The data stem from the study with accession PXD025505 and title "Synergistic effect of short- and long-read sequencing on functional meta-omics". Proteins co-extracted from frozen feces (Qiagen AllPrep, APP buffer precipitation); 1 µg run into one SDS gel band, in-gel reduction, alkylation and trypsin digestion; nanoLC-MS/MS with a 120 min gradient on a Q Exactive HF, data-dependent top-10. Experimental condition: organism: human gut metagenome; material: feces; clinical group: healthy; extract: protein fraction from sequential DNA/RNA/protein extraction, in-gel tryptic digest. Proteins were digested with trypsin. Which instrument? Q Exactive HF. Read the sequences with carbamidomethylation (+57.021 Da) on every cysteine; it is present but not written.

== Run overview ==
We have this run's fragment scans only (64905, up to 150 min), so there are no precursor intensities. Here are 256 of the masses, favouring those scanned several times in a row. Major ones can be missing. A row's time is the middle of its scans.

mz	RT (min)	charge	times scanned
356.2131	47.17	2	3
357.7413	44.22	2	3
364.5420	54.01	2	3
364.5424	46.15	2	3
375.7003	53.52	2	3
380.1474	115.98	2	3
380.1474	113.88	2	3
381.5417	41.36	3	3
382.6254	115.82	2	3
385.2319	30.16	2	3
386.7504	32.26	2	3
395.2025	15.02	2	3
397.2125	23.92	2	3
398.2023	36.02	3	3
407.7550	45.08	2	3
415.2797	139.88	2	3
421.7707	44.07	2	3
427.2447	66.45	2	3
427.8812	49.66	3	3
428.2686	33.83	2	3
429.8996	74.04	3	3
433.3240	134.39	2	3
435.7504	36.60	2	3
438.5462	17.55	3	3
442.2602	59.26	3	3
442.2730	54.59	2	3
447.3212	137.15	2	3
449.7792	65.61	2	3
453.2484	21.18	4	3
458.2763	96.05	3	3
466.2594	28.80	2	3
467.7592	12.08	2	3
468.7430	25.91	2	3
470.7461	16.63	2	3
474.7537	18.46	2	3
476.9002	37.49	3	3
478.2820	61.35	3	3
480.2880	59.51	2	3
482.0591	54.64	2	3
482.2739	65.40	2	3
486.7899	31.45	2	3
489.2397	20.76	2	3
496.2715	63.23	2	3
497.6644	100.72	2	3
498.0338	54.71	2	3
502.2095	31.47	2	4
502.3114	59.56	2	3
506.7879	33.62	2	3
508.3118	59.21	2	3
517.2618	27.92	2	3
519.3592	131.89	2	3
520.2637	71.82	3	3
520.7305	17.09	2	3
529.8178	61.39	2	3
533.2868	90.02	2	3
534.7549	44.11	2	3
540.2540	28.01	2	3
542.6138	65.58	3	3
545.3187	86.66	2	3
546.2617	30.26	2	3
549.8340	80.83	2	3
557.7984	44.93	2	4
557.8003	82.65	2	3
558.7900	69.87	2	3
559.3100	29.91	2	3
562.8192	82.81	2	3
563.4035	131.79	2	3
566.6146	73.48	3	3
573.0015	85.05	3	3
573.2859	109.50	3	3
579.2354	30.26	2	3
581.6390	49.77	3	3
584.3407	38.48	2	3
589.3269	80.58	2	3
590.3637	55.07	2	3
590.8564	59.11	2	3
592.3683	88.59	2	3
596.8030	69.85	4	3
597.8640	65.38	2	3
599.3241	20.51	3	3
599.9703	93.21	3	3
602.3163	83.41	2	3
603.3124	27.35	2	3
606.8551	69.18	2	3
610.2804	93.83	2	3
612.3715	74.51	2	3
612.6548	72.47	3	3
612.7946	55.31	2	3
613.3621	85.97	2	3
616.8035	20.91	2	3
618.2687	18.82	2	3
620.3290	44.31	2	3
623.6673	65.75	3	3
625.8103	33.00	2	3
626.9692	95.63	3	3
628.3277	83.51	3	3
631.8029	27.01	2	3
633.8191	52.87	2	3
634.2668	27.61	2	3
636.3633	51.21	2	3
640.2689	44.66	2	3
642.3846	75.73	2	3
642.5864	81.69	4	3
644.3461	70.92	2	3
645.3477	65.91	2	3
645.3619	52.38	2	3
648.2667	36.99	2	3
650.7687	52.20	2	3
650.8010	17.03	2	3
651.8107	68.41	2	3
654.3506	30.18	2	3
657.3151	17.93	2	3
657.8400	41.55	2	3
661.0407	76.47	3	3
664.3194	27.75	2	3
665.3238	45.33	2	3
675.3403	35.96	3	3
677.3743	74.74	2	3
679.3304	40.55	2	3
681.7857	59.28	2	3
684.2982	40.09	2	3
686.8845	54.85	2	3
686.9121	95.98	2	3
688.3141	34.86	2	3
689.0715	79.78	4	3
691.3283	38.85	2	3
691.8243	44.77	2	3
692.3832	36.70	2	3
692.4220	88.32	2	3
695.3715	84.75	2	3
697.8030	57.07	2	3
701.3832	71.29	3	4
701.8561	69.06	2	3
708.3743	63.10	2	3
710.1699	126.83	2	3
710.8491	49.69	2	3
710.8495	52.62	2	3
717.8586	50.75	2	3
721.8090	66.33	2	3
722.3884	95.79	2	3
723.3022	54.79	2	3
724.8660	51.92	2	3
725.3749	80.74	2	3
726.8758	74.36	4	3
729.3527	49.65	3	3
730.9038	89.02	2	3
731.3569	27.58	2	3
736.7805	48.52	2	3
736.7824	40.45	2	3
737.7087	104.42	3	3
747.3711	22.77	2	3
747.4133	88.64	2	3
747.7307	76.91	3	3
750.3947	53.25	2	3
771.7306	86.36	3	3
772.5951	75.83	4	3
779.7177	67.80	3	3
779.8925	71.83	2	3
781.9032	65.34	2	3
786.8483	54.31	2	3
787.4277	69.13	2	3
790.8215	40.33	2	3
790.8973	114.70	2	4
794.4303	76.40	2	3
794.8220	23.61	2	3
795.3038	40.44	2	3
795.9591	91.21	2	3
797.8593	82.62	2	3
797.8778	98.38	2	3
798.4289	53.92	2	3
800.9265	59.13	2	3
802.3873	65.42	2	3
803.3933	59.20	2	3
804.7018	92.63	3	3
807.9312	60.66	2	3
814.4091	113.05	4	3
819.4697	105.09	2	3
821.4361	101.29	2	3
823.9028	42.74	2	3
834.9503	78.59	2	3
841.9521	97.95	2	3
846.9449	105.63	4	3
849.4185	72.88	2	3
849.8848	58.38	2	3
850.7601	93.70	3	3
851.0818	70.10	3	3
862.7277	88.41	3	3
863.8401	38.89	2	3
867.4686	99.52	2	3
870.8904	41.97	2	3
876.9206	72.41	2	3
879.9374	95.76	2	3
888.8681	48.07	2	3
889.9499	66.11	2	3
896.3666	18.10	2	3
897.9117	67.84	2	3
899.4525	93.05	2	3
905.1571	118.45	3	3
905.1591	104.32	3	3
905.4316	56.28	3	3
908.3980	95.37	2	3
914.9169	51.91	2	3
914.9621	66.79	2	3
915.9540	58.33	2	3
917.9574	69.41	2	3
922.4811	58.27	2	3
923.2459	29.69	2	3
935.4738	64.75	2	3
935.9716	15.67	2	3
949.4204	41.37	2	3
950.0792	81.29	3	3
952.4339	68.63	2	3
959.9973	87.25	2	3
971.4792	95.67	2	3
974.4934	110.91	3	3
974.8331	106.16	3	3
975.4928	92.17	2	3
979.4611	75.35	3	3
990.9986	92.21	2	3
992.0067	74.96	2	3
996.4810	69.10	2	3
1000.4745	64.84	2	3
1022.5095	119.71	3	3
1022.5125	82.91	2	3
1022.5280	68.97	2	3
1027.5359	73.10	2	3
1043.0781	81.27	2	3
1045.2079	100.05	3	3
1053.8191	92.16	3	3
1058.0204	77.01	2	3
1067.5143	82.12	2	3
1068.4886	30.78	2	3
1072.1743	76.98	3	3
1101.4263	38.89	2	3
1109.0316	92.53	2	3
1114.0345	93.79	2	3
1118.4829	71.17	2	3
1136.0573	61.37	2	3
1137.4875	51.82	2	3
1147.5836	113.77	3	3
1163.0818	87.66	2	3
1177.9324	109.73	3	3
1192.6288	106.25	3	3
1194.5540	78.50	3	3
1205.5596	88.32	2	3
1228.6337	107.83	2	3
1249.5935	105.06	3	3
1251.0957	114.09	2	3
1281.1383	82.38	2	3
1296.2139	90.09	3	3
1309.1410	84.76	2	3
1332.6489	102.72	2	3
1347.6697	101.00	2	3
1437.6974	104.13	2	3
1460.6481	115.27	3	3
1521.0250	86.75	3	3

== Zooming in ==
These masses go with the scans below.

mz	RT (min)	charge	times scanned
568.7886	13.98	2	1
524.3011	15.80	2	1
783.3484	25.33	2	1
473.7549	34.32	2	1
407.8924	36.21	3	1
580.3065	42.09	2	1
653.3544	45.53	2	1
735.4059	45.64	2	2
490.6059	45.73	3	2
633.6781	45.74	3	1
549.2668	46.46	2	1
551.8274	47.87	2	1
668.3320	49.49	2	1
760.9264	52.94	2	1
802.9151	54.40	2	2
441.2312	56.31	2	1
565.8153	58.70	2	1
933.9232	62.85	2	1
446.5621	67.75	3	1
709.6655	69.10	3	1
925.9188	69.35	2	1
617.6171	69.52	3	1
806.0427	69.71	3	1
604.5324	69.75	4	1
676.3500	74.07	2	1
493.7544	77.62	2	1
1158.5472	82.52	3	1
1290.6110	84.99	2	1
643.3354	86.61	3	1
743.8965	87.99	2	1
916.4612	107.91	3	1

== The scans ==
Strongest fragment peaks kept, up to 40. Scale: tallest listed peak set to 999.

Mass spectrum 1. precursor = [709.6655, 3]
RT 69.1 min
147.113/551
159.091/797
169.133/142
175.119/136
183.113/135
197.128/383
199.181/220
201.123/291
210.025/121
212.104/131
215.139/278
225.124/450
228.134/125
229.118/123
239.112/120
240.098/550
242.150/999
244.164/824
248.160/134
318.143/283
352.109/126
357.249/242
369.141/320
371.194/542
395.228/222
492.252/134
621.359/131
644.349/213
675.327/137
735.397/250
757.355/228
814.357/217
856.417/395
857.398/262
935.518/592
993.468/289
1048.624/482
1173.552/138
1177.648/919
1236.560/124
Top candidate: QQEIDYLNEHGFAADFTK picked at isotope +1
Certainty: 0.80
Also possible: QEEIDYLNEHGFAADFTK (0.10)
Another sequence also explains some of the peaks.
Assigned peaks, assuming the first: 147.113 y1, 239.112 b2-H2O, 240.098 b2-NH3, 248.160 y2, 369.141 b3-NH3, 371.194 int. QEI, 395.228 y3, 675.327 y12++, 856.417 y8, 993.468 y9, 1236.560 y11

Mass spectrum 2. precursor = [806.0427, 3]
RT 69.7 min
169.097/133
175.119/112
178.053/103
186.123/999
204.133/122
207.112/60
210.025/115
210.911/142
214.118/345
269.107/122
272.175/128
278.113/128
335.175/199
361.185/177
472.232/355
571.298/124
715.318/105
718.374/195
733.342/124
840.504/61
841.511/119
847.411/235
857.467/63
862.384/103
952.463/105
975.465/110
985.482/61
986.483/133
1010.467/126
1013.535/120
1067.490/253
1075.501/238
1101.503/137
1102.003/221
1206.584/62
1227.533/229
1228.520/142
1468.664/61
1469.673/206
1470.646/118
Top candidate: NVFLDKNDEICGYEFVHMGK picked at isotope +1
Certainty: 0.99
Assigned peaks: 186.123 a2, 204.133 y2, 214.118 b2, 269.107 int. HM, 335.175 y3, 361.185 b3, 472.232 y4, 571.298 y5, 718.374 y6, 847.411 y7, 1010.467 y8, 1067.490 y9, 1075.501 b9, 1101.503 y18++, 1102.003 y18++ M+1, 1227.533 y10, 1469.673 y12

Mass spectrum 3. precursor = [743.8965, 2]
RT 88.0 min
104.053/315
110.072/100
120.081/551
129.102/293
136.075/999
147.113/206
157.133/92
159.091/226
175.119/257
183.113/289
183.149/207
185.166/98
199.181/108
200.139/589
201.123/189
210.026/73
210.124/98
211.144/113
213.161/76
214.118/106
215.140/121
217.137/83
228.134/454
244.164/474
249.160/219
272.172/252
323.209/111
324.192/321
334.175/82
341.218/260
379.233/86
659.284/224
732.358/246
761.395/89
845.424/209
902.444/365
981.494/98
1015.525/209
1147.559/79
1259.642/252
Top candidate: QVLMLGPMEMLPK
Certainty: 0.99
Assigned peaks: 104.053 Imm-M, 129.102 y1-H2O, 147.113 y1, 183.149 int. LP-CO, 185.166 int. VL-CO, 200.139 a2, 210.124 b2-H2O, 211.144 int. LP, 213.161 int. VL, 228.134 b2, 244.164 y2, 323.209 b3-H2O, 324.192 b3-NH3, 341.218 b3, 845.424 y7, 902.444 y8, 981.494 b9-H2O, 1015.525 y9, 1259.642 y11

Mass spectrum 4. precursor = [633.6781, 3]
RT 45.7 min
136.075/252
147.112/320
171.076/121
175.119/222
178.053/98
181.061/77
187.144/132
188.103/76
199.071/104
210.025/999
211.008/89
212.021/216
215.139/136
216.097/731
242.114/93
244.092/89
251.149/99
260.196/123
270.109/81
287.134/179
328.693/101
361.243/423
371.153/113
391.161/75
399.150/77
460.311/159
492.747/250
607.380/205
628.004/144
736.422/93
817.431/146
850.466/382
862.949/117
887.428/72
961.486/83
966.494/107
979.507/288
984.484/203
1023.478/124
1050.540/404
Top candidate: RVGGATFQVPTEIRPDR
Certainty: 0.60
Assigned peaks: 175.119 y1, 328.693 y5++, 628.004 parent-NH3+++, 817.431 b8, 862.949 b16++, 966.494 y8-NH3
Further peaks fit a co-eluting peptide: TNAENEFVTIK/2 at m/z 633.32, with 147.112 y1, 216.097 b2, 260.196 y2, 287.134 b3, 361.243 y3, 460.311 y4, 607.380 y5, 736.422 y6, 850.466 y7, 979.507 y8, 1050.540 y9

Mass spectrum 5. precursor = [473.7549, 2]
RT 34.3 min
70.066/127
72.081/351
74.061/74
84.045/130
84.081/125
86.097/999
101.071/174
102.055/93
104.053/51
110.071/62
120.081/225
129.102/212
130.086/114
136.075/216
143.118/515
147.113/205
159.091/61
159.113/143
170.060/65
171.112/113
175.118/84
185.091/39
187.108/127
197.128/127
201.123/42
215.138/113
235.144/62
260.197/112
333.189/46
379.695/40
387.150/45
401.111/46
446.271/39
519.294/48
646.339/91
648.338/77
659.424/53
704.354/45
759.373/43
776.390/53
Top candidate: GLQECVLK
Certainty: 0.99
Assigned peaks: 72.081 Imm-V, 84.045 Imm-E-H2O, 84.081 Imm-K-NH3, 86.097 Imm-L/I, 101.071 Imm-Q, 102.055 Imm-E, 129.102 y1-H2O, 130.086 y1-NH3, 143.118 a2, 147.113 y1, 171.112 b2, 260.197 y2, 379.695 y6-H2O++, 519.294 y4, 648.338 y5, 759.373 y6-NH3, 776.390 y6

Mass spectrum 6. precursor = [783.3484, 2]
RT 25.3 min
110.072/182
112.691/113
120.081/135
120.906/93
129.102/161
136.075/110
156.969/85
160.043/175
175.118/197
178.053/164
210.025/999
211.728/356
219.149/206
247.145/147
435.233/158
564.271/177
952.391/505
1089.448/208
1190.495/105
Top candidate: FVETHSEGDEPYR
Certainty: 0.99
Assigned peaks: 110.072 Imm-H, 120.081 Imm-F, 136.075 Imm-Y, 175.118 y1, 219.149 a2, 247.145 b2, 435.233 y3, 564.271 y4, 952.391 y8, 1089.448 y9, 1190.495 y10

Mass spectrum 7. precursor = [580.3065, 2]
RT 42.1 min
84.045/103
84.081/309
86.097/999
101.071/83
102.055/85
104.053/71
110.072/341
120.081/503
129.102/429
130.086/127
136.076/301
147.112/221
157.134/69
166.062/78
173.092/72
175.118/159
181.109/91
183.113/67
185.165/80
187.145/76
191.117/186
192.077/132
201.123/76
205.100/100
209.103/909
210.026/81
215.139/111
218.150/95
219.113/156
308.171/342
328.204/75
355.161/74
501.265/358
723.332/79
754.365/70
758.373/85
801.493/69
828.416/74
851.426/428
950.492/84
Top candidate: FAINNVPADAK
Certainty: 0.99
Assigned peaks: 84.081 Imm-K-NH3, 86.097 Imm-L/I, 120.081 Imm-F, 129.102 y1-H2O, 130.086 y1-NH3, 147.112 y1, 191.117 a2, 201.123 y2-NH3, 218.150 y2, 219.113 b2, 355.161 int. PADA, 501.265 y5, 828.416 y8

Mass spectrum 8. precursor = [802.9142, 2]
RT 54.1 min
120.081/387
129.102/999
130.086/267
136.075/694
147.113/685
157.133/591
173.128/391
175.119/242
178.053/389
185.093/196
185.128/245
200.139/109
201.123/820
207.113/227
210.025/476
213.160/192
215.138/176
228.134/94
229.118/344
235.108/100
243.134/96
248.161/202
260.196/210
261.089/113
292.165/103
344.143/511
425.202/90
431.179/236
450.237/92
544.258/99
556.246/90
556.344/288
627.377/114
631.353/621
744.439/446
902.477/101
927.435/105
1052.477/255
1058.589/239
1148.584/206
Top candidate: VTDSGSSNLIGGALASR
Certainty: 0.90
Assigned peaks: 173.128 a2, 175.119 y1, 201.123 b2, 228.134 int. IGG, 631.353 y7, 744.439 y8, 1058.589 y11

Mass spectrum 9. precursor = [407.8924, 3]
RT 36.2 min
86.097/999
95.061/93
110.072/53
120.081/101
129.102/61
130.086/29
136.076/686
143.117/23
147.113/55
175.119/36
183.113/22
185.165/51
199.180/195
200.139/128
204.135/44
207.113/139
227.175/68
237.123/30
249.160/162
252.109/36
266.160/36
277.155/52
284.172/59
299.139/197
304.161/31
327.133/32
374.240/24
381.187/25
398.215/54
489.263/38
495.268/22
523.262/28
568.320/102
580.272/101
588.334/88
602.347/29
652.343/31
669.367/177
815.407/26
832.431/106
Top candidate: ILYYTGINHK
Certainty: 0.99
Assigned peaks: 86.097 Imm-L/I, 110.072 Imm-H, 129.102 y1-H2O, 130.086 y1-NH3, 136.076 Imm-Y, 147.113 y1, 199.180 a2, 227.175 b2, 249.160 int. LY-CO, 252.109 int. NH, 266.160 y2-H2O, 277.155 int. LY, 284.172 y2, 299.139 int. YY-CO, 327.133 int. YY, 381.187 y3-NH3, 398.215 y3, 568.320 y5, 652.343 y6-NH3, 669.367 y6, 815.407 y7-NH3, 832.431 y7

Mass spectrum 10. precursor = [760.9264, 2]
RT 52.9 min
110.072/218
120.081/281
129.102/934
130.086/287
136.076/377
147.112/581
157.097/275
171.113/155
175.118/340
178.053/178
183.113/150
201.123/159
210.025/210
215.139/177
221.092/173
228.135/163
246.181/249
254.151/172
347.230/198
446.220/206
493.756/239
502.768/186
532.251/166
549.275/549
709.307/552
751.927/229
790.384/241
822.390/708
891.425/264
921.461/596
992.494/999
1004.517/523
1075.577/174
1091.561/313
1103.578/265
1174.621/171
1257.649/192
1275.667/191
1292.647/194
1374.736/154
Top candidate: RYANIGDTIVATVK
Certainty: 0.99
Assigned peaks: 129.102 y1-H2O, 130.086 y1-NH3, 136.076 Imm-Y, 147.112 y1, 246.181 y2, 347.230 y3, 446.220 b8++, 493.756 b9-H2O++, 502.768 b9++, 751.927 parent-H2O++, 790.384 b7, 891.425 b8, 1004.517 b9, 1103.578 b10, 1174.621 b11, 1257.649 b12-H2O, 1275.667 b12, 1374.736 b13
Further peaks fit a co-eluting peptide: GVAGGSVAVLCPYNR/2 at m/z 760.39, with 157.097 b2, 175.118 y1, 228.135 b3, 549.275 y4, 709.307 y5, 822.390 y6, 921.461 y7, 992.494 y8, 1091.561 y9, 1292.647 y12

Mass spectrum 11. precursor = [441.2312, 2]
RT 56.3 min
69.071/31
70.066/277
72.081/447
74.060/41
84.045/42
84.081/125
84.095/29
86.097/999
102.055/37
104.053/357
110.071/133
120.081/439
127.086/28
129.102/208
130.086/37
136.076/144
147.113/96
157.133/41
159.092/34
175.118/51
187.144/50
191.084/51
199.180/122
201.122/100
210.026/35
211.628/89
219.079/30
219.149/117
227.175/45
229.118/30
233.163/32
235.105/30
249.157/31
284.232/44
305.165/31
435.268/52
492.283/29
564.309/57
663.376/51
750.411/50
Top candidate: MSVELFR
Certainty: 0.95
Assigned peaks: 72.081 Imm-V, 84.045 Imm-E-H2O, 86.097 Imm-L/I, 102.055 Imm-E, 104.053 Imm-M, 120.081 Imm-F, 175.118 y1, 191.084 a2, 201.122 int. VE-CO, 219.079 b2, 229.118 int. VE, 305.165 y2-NH3, 435.268 y3, 564.309 y4, 663.376 y5, 750.411 y6

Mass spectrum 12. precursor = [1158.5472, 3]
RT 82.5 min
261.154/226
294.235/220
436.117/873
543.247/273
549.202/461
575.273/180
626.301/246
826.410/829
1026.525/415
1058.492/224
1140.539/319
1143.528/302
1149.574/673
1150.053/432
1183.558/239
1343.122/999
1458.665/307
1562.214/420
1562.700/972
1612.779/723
Top candidate: not identified

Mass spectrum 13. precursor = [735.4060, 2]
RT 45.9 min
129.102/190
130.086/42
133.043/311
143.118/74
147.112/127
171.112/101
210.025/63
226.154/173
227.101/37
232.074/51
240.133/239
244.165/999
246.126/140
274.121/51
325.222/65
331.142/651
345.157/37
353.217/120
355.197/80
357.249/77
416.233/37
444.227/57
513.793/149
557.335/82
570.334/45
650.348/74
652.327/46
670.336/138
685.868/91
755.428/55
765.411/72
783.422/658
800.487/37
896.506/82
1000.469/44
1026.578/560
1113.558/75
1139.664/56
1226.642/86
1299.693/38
Top candidate: VACLPEKDSLLPK
Certainty: 0.99
Assigned peaks: 129.102 y1-H2O, 130.086 y1-NH3, 133.043 Imm-C(cam), 143.118 a2, 147.112 y1, 171.112 b2, 226.154 y2-H2O, 227.101 int. PE, 232.074 int. AC, 244.165 y2, 246.126 int. CL-CO, 274.121 int. CL, 331.142 b3, 345.157 int. ACL, 355.197 int. PEK, 357.249 y3, 416.233 a4, 444.227 b4, 513.793 y9++, 570.334 y10++, 650.348 y11++, 670.336 int. PEKDSL, 685.868 y12++, 800.487 y7, 1000.469 b9, 1026.578 y9, 1113.558 b10, 1139.664 y10, 1226.642 b11, 1299.693 y11

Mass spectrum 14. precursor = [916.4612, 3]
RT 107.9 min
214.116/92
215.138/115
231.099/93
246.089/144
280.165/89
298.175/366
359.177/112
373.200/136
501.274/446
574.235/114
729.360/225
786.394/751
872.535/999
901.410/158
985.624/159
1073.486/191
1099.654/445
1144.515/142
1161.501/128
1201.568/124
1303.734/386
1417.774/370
Top candidate: no peptide assigned

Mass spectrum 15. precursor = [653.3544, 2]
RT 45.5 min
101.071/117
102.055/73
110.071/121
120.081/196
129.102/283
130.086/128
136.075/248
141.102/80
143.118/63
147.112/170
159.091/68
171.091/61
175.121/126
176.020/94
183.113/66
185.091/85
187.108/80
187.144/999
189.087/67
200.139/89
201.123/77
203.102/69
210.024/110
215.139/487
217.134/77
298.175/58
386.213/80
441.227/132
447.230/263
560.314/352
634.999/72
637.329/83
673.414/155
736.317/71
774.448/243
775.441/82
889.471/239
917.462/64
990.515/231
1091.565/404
Top candidate: TLTTDTIIANSR
Certainty: 0.99
Assigned peaks: 175.121 y1, 185.091 int. TT-H2O, 187.144 a2, 203.102 int. TT, 215.139 b2, 298.175 b3-H2O, 447.230 y4, 560.314 y5, 774.448 y7, 889.471 y8, 990.515 y9, 1091.565 y10

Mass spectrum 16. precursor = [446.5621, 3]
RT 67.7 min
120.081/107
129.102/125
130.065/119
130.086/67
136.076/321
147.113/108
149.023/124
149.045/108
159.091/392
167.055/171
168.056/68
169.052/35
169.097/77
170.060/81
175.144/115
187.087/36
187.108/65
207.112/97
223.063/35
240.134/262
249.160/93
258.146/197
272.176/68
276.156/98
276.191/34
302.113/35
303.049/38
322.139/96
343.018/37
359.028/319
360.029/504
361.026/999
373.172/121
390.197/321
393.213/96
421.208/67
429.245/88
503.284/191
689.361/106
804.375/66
Top candidate: VSAYIDWINEK
Certainty: 0.99
Assigned peaks: 129.102 y1-H2O, 130.086 y1-NH3, 136.076 Imm-Y, 147.113 y1, 159.091 Imm-W, 169.097 b2-H2O, 187.087 y3-NH3++, 187.108 b2, 240.134 b3-H2O, 258.146 b3, 276.156 y2, 302.113 int. DW, 322.139 int. SAY, 373.172 y3-NH3, 390.197 y3, 393.213 a4, 421.208 b4, 503.284 y4, 689.361 y5

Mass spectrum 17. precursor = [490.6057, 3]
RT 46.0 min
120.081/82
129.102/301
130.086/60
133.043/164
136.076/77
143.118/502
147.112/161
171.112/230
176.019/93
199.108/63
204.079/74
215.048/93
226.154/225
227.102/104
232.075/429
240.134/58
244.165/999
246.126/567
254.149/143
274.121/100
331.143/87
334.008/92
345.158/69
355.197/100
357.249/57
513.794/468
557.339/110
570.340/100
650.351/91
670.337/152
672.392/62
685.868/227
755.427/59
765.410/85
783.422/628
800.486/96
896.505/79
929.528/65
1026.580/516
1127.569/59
The same neutral mass as scan 13, at another charge and at about the same time. Shared peaks include scan 13's y2, y3, y7, y9, y9++, y10++, y11++ and y12++.
Top candidate: VACLPEKDSLLPK
Certainty: 0.99
Assigned peaks: 129.102 y1-H2O, 130.086 y1-NH3, 133.043 Imm-C(cam), 143.118 a2, 147.112 y1, 171.112 b2, 199.108 int. PE-CO, 204.079 int. AC-CO, 226.154 y2-H2O, 227.102 int. PE, 232.075 int. AC, 244.165 y2, 246.126 int. CL-CO, 274.121 int. CL, 331.143 b3, 345.158 int. ACL, 355.197 int. PEK, 357.249 y3, 513.794 y9++, 570.340 y10++, 650.351 y11++, 670.337 int. PEKDSL, 672.392 y6, 685.868 y12++, 800.486 y7, 929.528 y8, 1026.580 y9

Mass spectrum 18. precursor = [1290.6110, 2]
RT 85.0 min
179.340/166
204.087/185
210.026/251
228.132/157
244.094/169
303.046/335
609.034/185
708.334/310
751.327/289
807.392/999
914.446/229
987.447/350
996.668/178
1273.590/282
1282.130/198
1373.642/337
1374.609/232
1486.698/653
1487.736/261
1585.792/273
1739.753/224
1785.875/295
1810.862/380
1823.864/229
Top candidate: NEYSNDASLVLTDAVHVGDTMEAK picked at isotope +1
Certainty: 0.85
Assigned peaks: 244.094 b2, 751.327 y7, 987.447 y9, 1373.642 y13, 1486.698 y14, 1585.792 y15, 1785.875 y17, 1810.862 b17-H2O

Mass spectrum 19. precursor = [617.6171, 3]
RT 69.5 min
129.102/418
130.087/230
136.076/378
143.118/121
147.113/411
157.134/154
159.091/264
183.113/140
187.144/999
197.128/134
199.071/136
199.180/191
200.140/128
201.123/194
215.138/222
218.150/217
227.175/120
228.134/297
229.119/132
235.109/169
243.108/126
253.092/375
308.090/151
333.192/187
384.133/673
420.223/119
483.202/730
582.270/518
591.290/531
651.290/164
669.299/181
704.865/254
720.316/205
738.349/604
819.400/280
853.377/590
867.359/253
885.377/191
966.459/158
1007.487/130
Top candidate: DHMVVSSELDFGNSWK
Certainty: 0.99
Assigned peaks: 129.102 y1-H2O, 130.087 y1-NH3, 147.113 y1, 159.091 Imm-W, 201.123 int. LD-CO, 229.119 int. LD, 253.092 b2, 333.192 y2, 384.133 b3, 420.223 y3, 483.202 b4, 582.270 b5, 591.290 y5, 651.290 b6-H2O, 669.299 b6, 738.349 y6, 853.377 y7, 867.359 b8-H2O, 885.377 b8, 966.459 y8

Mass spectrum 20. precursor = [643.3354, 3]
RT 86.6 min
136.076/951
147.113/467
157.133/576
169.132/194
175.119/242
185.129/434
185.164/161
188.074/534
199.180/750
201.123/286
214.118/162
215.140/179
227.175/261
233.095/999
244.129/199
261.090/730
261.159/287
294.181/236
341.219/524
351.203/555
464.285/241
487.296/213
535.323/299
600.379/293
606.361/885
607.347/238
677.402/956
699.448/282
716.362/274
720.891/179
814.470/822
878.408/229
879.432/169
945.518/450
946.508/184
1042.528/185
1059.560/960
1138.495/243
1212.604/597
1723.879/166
Top candidate: MELDKVYSGDIAAAIGFK
Certainty: 0.99
Assigned peaks: 136.076 Imm-Y, 147.113 y1, 157.133 int. IA-CO, 185.129 int. IA, 214.118 int. AAA, 233.095 a2, 244.129 int. DK, 261.090 b2, 294.181 y2, 351.203 y3, 464.285 y4, 535.323 y5, 606.361 y6, 677.402 y7, 716.362 b6, 879.432 b7, 1138.495 b10

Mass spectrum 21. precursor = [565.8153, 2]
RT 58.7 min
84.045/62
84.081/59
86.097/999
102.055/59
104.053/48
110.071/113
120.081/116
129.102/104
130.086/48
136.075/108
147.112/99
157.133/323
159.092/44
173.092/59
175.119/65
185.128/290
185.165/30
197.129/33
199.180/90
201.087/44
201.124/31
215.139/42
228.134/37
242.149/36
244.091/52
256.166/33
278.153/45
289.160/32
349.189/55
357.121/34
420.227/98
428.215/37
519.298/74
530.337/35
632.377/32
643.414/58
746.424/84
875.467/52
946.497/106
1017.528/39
Top candidate: LAAENLVAAMK
Certainty: 0.99
Assigned peaks: 84.045 Imm-E-H2O, 84.081 Imm-K-NH3, 86.097 Imm-L/I, 102.055 Imm-E, 104.053 Imm-M, 129.102 y1-H2O, 130.086 y1-NH3, 147.112 y1, 157.133 a2, 173.092 int. AE-CO, 185.128 b2, 201.087 int. AE, 228.134 int. NL, 242.149 int. VAA, 244.091 int. EN, 256.166 b3, 278.153 y2, 349.189 y3, 420.227 y4, 428.215 int. AENL, 519.298 y5, 632.377 y6, 746.424 y7, 875.467 y8, 946.497 y9, 1017.528 y10

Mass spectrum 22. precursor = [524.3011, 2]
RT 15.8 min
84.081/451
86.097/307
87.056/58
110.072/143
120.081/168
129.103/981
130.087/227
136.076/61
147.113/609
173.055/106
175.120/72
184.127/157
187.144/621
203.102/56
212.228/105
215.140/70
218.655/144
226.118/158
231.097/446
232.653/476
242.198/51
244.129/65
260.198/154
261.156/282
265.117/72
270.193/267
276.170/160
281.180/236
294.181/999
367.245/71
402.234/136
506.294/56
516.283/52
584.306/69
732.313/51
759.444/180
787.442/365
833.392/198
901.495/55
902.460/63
Top candidate: RLPPPPENK
Certainty: 0.99
Assigned peaks: 84.081 Imm-K-NH3, 86.097 Imm-L/I, 87.056 Imm-N, 129.103 y1-H2O, 130.087 y1-NH3, 147.113 y1, 232.653 b4++, 242.198 a2, 244.129 y4++, 261.156 y2, 270.193 b2, 281.180 b5++, 367.245 b3, 584.306 y5, 787.442 b7, 901.495 b8

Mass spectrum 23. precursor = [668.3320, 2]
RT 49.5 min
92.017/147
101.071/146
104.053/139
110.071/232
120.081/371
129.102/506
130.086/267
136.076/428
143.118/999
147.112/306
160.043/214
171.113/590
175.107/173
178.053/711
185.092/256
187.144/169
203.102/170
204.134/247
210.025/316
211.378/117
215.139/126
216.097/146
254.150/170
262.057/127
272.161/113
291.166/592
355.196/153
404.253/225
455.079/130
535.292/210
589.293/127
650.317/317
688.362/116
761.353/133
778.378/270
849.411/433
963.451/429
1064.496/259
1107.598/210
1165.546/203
Top candidate: GITTNAQDMLSGK
Certainty: 0.99
Assigned peaks: 101.071 Imm-Q, 104.053 Imm-M, 129.102 y1-H2O, 130.086 y1-NH3, 143.118 a2, 147.112 y1, 171.113 b2, 175.107 int. TT-CO, 185.092 int. TT-H2O, 187.144 int. IT-CO, 203.102 int. TT, 204.134 y2, 215.139 int. IT, 216.097 int. TN, 254.150 b3-H2O, 272.161 b3, 291.166 y3, 355.196 b4-H2O, 404.253 y4, 535.292 y5, 650.317 y6, 761.353 y7-NH3, 778.378 y7, 849.411 y8, 963.451 y9, 1064.496 y10, 1165.546 y11

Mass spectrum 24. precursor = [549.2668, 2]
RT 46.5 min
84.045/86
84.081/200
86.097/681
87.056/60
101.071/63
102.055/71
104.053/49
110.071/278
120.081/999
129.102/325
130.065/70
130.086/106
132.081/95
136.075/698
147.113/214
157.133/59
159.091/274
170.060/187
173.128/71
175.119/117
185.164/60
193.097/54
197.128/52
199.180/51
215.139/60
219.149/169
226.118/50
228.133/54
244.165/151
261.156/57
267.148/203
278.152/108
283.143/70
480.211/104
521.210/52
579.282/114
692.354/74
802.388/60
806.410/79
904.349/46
Top candidate: AGYNLVSDMK
Certainty: 0.95
Assigned peaks: 84.081 Imm-K-NH3, 86.097 Imm-L/I, 87.056 Imm-N, 101.071 a2, 104.053 Imm-M, 129.102 y1-H2O, 130.086 y1-NH3, 136.075 Imm-Y, 147.113 y1, 278.152 y2, 480.211 y4, 579.282 y5, 692.354 y6, 802.388 b8-H2O, 806.410 y7

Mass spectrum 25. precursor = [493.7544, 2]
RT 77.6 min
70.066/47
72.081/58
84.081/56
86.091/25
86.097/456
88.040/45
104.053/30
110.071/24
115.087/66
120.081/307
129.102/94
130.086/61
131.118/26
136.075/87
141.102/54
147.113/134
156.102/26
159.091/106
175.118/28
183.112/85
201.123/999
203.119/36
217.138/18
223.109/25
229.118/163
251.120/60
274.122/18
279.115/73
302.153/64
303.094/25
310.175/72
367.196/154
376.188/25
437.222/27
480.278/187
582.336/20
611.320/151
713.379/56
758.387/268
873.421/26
Top candidate: DLFMLGYK
Certainty: 0.99
Assigned peaks: 84.081 Imm-K-NH3, 86.097 Imm-L/I, 88.040 a1, 104.053 Imm-M, 120.081 Imm-F, 129.102 y1-H2O, 130.086 y1-NH3, 136.075 Imm-Y, 147.113 y1, 201.123 a2, 229.118 b2, 251.120 int. FM-CO, 279.115 int. FM, 302.153 int. MLG, 310.175 y2, 367.196 y3, 376.188 b3, 480.278 y4, 611.320 y5, 758.387 y6

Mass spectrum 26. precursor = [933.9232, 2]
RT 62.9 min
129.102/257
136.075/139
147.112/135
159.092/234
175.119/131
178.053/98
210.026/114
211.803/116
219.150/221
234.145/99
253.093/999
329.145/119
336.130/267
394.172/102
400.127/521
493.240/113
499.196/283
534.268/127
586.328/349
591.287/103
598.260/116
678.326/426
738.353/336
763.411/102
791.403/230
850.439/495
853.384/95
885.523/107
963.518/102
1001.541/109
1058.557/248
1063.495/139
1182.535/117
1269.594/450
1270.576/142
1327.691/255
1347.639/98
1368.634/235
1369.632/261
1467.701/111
Compared with scan 19, this peptide measures about 16.00 Da heavier. The peaks in common include that scan's b2, y1, y5, y6 and y7. Shifted by that mass: scan 19's b3 to 400.127, b4 to 499.196, b5 to 598.260.
Top candidate: DHM(+15.99)VVSSELDFGNSWK
Certainty: 0.99
Assigned peaks: 129.102 y1-H2O, 147.112 y1, 159.092 Imm-W, 253.093 b2, 336.130 b3-CH4SO, 400.127 b3, 499.196 b4, 534.268 y4, 591.287 y5, 598.260 b5, 738.353 y6, 853.384 y7, 1182.535 y10, 1269.594 y11, 1368.634 y12, 1369.632 y12 M+1, 1467.701 y13

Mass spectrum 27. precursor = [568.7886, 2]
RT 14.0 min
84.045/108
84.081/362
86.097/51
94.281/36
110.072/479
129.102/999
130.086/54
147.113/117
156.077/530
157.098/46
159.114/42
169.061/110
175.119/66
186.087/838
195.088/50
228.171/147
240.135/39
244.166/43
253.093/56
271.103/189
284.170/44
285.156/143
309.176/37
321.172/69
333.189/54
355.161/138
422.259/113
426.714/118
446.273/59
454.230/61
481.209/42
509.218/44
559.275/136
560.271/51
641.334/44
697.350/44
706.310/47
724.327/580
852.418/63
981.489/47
Top candidate: ANVKPEQVDH
Certainty: 0.99
Assigned peaks: 84.045 Imm-E-H2O, 84.081 Imm-K-NH3, 110.072 Imm-H, 156.077 y1, 169.061 b2-NH3, 186.087 b2, 228.171 int. VK, 253.093 y2-H2O, 271.103 y2, 285.156 b3, 355.161 int. PEQ, 426.714 y7++, 454.230 int. PEQV, 560.271 parent-NH3++, 706.310 y6-H2O, 724.327 y6, 852.418 y7

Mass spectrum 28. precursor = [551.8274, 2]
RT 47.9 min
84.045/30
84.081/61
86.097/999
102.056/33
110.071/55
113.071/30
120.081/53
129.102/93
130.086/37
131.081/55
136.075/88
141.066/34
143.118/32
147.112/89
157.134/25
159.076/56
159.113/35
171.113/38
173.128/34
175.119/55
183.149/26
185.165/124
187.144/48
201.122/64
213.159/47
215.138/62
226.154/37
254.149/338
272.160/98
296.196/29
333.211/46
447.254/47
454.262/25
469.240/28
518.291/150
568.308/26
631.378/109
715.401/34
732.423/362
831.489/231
Top candidate: GTIVTLANSVK
Certainty: 0.99
Assigned peaks: 84.081 Imm-K-NH3, 86.097 Imm-L/I, 129.102 y1-H2O, 130.086 y1-NH3, 131.081 a2, 141.066 b2-H2O, 147.112 y1, 159.076 b2, 173.128 int. VT-CO, 185.165 int. IV-CO, 187.144 int. TI-CO, 201.122 int. VT, 213.159 int. IV, 215.138 int. TI, 254.149 b3-H2O, 272.160 b3, 333.211 y3, 447.254 y4, 454.262 b5-H2O, 518.291 y5, 631.378 y6, 715.401 y7-NH3, 732.423 y7, 831.489 y8

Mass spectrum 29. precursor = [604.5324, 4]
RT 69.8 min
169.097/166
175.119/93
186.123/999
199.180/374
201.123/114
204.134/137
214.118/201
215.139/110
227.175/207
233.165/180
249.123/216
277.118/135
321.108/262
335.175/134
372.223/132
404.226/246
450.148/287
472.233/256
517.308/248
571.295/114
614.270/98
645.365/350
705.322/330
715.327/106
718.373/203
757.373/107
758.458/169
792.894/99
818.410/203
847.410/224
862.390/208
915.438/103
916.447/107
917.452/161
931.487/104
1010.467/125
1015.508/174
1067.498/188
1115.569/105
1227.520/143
Top candidate: NVFLDKNDEICGYEFVHMGK
Certainty: 0.99
Assigned peaks: 186.123 a2, 204.134 y2, 214.118 b2, 335.175 y3, 472.233 y4, 571.295 y5, 614.270 y10++, 718.373 y6, 847.410 y7, 1010.467 y8, 1067.498 y9, 1227.520 y10

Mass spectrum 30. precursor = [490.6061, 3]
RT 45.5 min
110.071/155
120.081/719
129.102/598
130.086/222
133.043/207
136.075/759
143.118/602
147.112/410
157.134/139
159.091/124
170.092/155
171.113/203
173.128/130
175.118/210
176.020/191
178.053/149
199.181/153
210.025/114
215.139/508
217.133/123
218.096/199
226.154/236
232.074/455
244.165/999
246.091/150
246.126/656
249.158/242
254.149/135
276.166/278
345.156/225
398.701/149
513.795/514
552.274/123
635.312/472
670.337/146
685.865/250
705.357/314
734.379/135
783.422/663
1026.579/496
The same neutral mass as scan 13, at another charge and at about the same time. Recurring here: scan 13's b2, y1, y2, y9, y9++ and y12++.
Top candidate: VACLPEKDSLLPK
Certainty: 0.90
Assigned peaks: 129.102 y1-H2O, 130.086 y1-NH3, 133.043 Imm-C(cam), 143.118 a2, 147.112 y1, 171.113 b2, 226.154 y2-H2O, 244.165 y2, 345.156 int. ACL, 513.795 y9++, 670.337 int. PEKDSL, 685.865 y12++, 1026.579 y9

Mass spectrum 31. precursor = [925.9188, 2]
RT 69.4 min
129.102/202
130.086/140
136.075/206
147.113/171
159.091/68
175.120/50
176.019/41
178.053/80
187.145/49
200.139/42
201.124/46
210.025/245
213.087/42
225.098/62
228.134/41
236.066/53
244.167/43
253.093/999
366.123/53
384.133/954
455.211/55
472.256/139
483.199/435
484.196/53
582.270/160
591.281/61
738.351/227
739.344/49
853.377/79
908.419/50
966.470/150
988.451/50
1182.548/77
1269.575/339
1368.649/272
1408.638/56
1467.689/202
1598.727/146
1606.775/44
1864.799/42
Same neutral mass as scan 19, in a different charge state and at about the same time. Shared peaks include scan 19's b3, b4, b5, y1, y5, y6, y7 and y8.
Top candidate: DHMVVSSELDFGNSWK
Certainty: 0.99
Assigned peaks: 129.102 y1-H2O, 130.086 y1-NH3, 147.113 y1, 159.091 Imm-W, 225.098 a2, 253.093 b2, 366.123 b3-H2O, 384.133 b3, 483.199 b4, 582.270 b5, 591.281 y5, 738.351 y6, 853.377 y7, 966.470 y8, 1182.548 y10, 1269.575 y11, 1368.649 y12, 1467.689 y13, 1598.727 y14

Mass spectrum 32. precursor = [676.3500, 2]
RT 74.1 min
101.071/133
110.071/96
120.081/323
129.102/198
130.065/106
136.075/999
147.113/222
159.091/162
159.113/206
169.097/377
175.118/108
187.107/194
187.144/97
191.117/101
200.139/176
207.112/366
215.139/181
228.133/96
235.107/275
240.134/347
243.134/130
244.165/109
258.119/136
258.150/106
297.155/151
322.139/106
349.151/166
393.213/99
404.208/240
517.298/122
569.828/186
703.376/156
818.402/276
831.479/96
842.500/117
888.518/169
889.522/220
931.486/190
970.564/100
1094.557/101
Against scan 16, this peptide measures about 14.02 Da heavier. Recurring here: scan 16's b2 and y1. Shifted by that mass: that scan's y4 to 517.298, y5 to 703.376.
Top candidate: VSAYIDWINE(+14.02)K
Certainty: 0.90
Assigned peaks: 129.102 y1-H2O, 136.075 Imm-Y, 147.113 y1, 159.091 Imm-W, 159.113 a2, 169.097 b2-H2O, 187.107 b2, 200.139 int. IN-CO, 207.112 int. AY-CO, 228.133 int. IN, 235.107 int. AY, 240.134 b3-H2O, 322.139 int. SAY, 517.298 y4, 703.376 y5, 818.402 y6, 931.486 y7, 1094.557 y8

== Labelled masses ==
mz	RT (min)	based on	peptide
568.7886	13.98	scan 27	ANVKPEQVDH
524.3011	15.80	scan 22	RLPPPPENK
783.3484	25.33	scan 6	FVETHSEGDEPYR
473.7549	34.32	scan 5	GLQECVLK
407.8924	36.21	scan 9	ILYYTGINHK
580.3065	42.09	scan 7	FAINNVPADAK
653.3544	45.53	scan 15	TLTTDTIIANSR
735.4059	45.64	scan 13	VACLPEKDSLLPK
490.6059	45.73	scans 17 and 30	VACLPEKDSLLPK
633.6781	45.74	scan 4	RVGGATFQVPTEIRPDR (uncertain)
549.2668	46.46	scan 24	AGYNLVSDMK
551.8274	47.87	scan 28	GTIVTLANSVK
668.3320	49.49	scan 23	GITTNAQDMLSGK
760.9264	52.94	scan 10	RYANIGDTIVATVK
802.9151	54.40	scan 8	VTDSGSSNLIGGALASR
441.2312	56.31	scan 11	MSVELFR
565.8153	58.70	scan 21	LAAENLVAAMK
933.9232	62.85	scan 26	DHM(+15.99)VVSSELDFGNSWK
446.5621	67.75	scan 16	VSAYIDWINEK
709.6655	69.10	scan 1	QQEIDYLNEHGFAADFTK picked at isotope +1 (uncertain)
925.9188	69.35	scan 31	DHMVVSSELDFGNSWK
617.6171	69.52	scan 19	DHMVVSSELDFGNSWK
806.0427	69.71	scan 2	NVFLDKNDEICGYEFVHMGK picked at isotope +1
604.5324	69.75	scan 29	NVFLDKNDEICGYEFVHMGK
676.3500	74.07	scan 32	VSAYIDWINE(+14.02)K
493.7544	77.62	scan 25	DLFMLGYK
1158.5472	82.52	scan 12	unknown
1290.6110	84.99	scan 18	NEYSNDASLVLTDAVHVGDTMEAK picked at isotope +1
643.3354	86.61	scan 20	MELDKVYSGDIAAAIGFK
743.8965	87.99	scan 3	QVLMLGPMEMLPK
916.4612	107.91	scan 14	unknown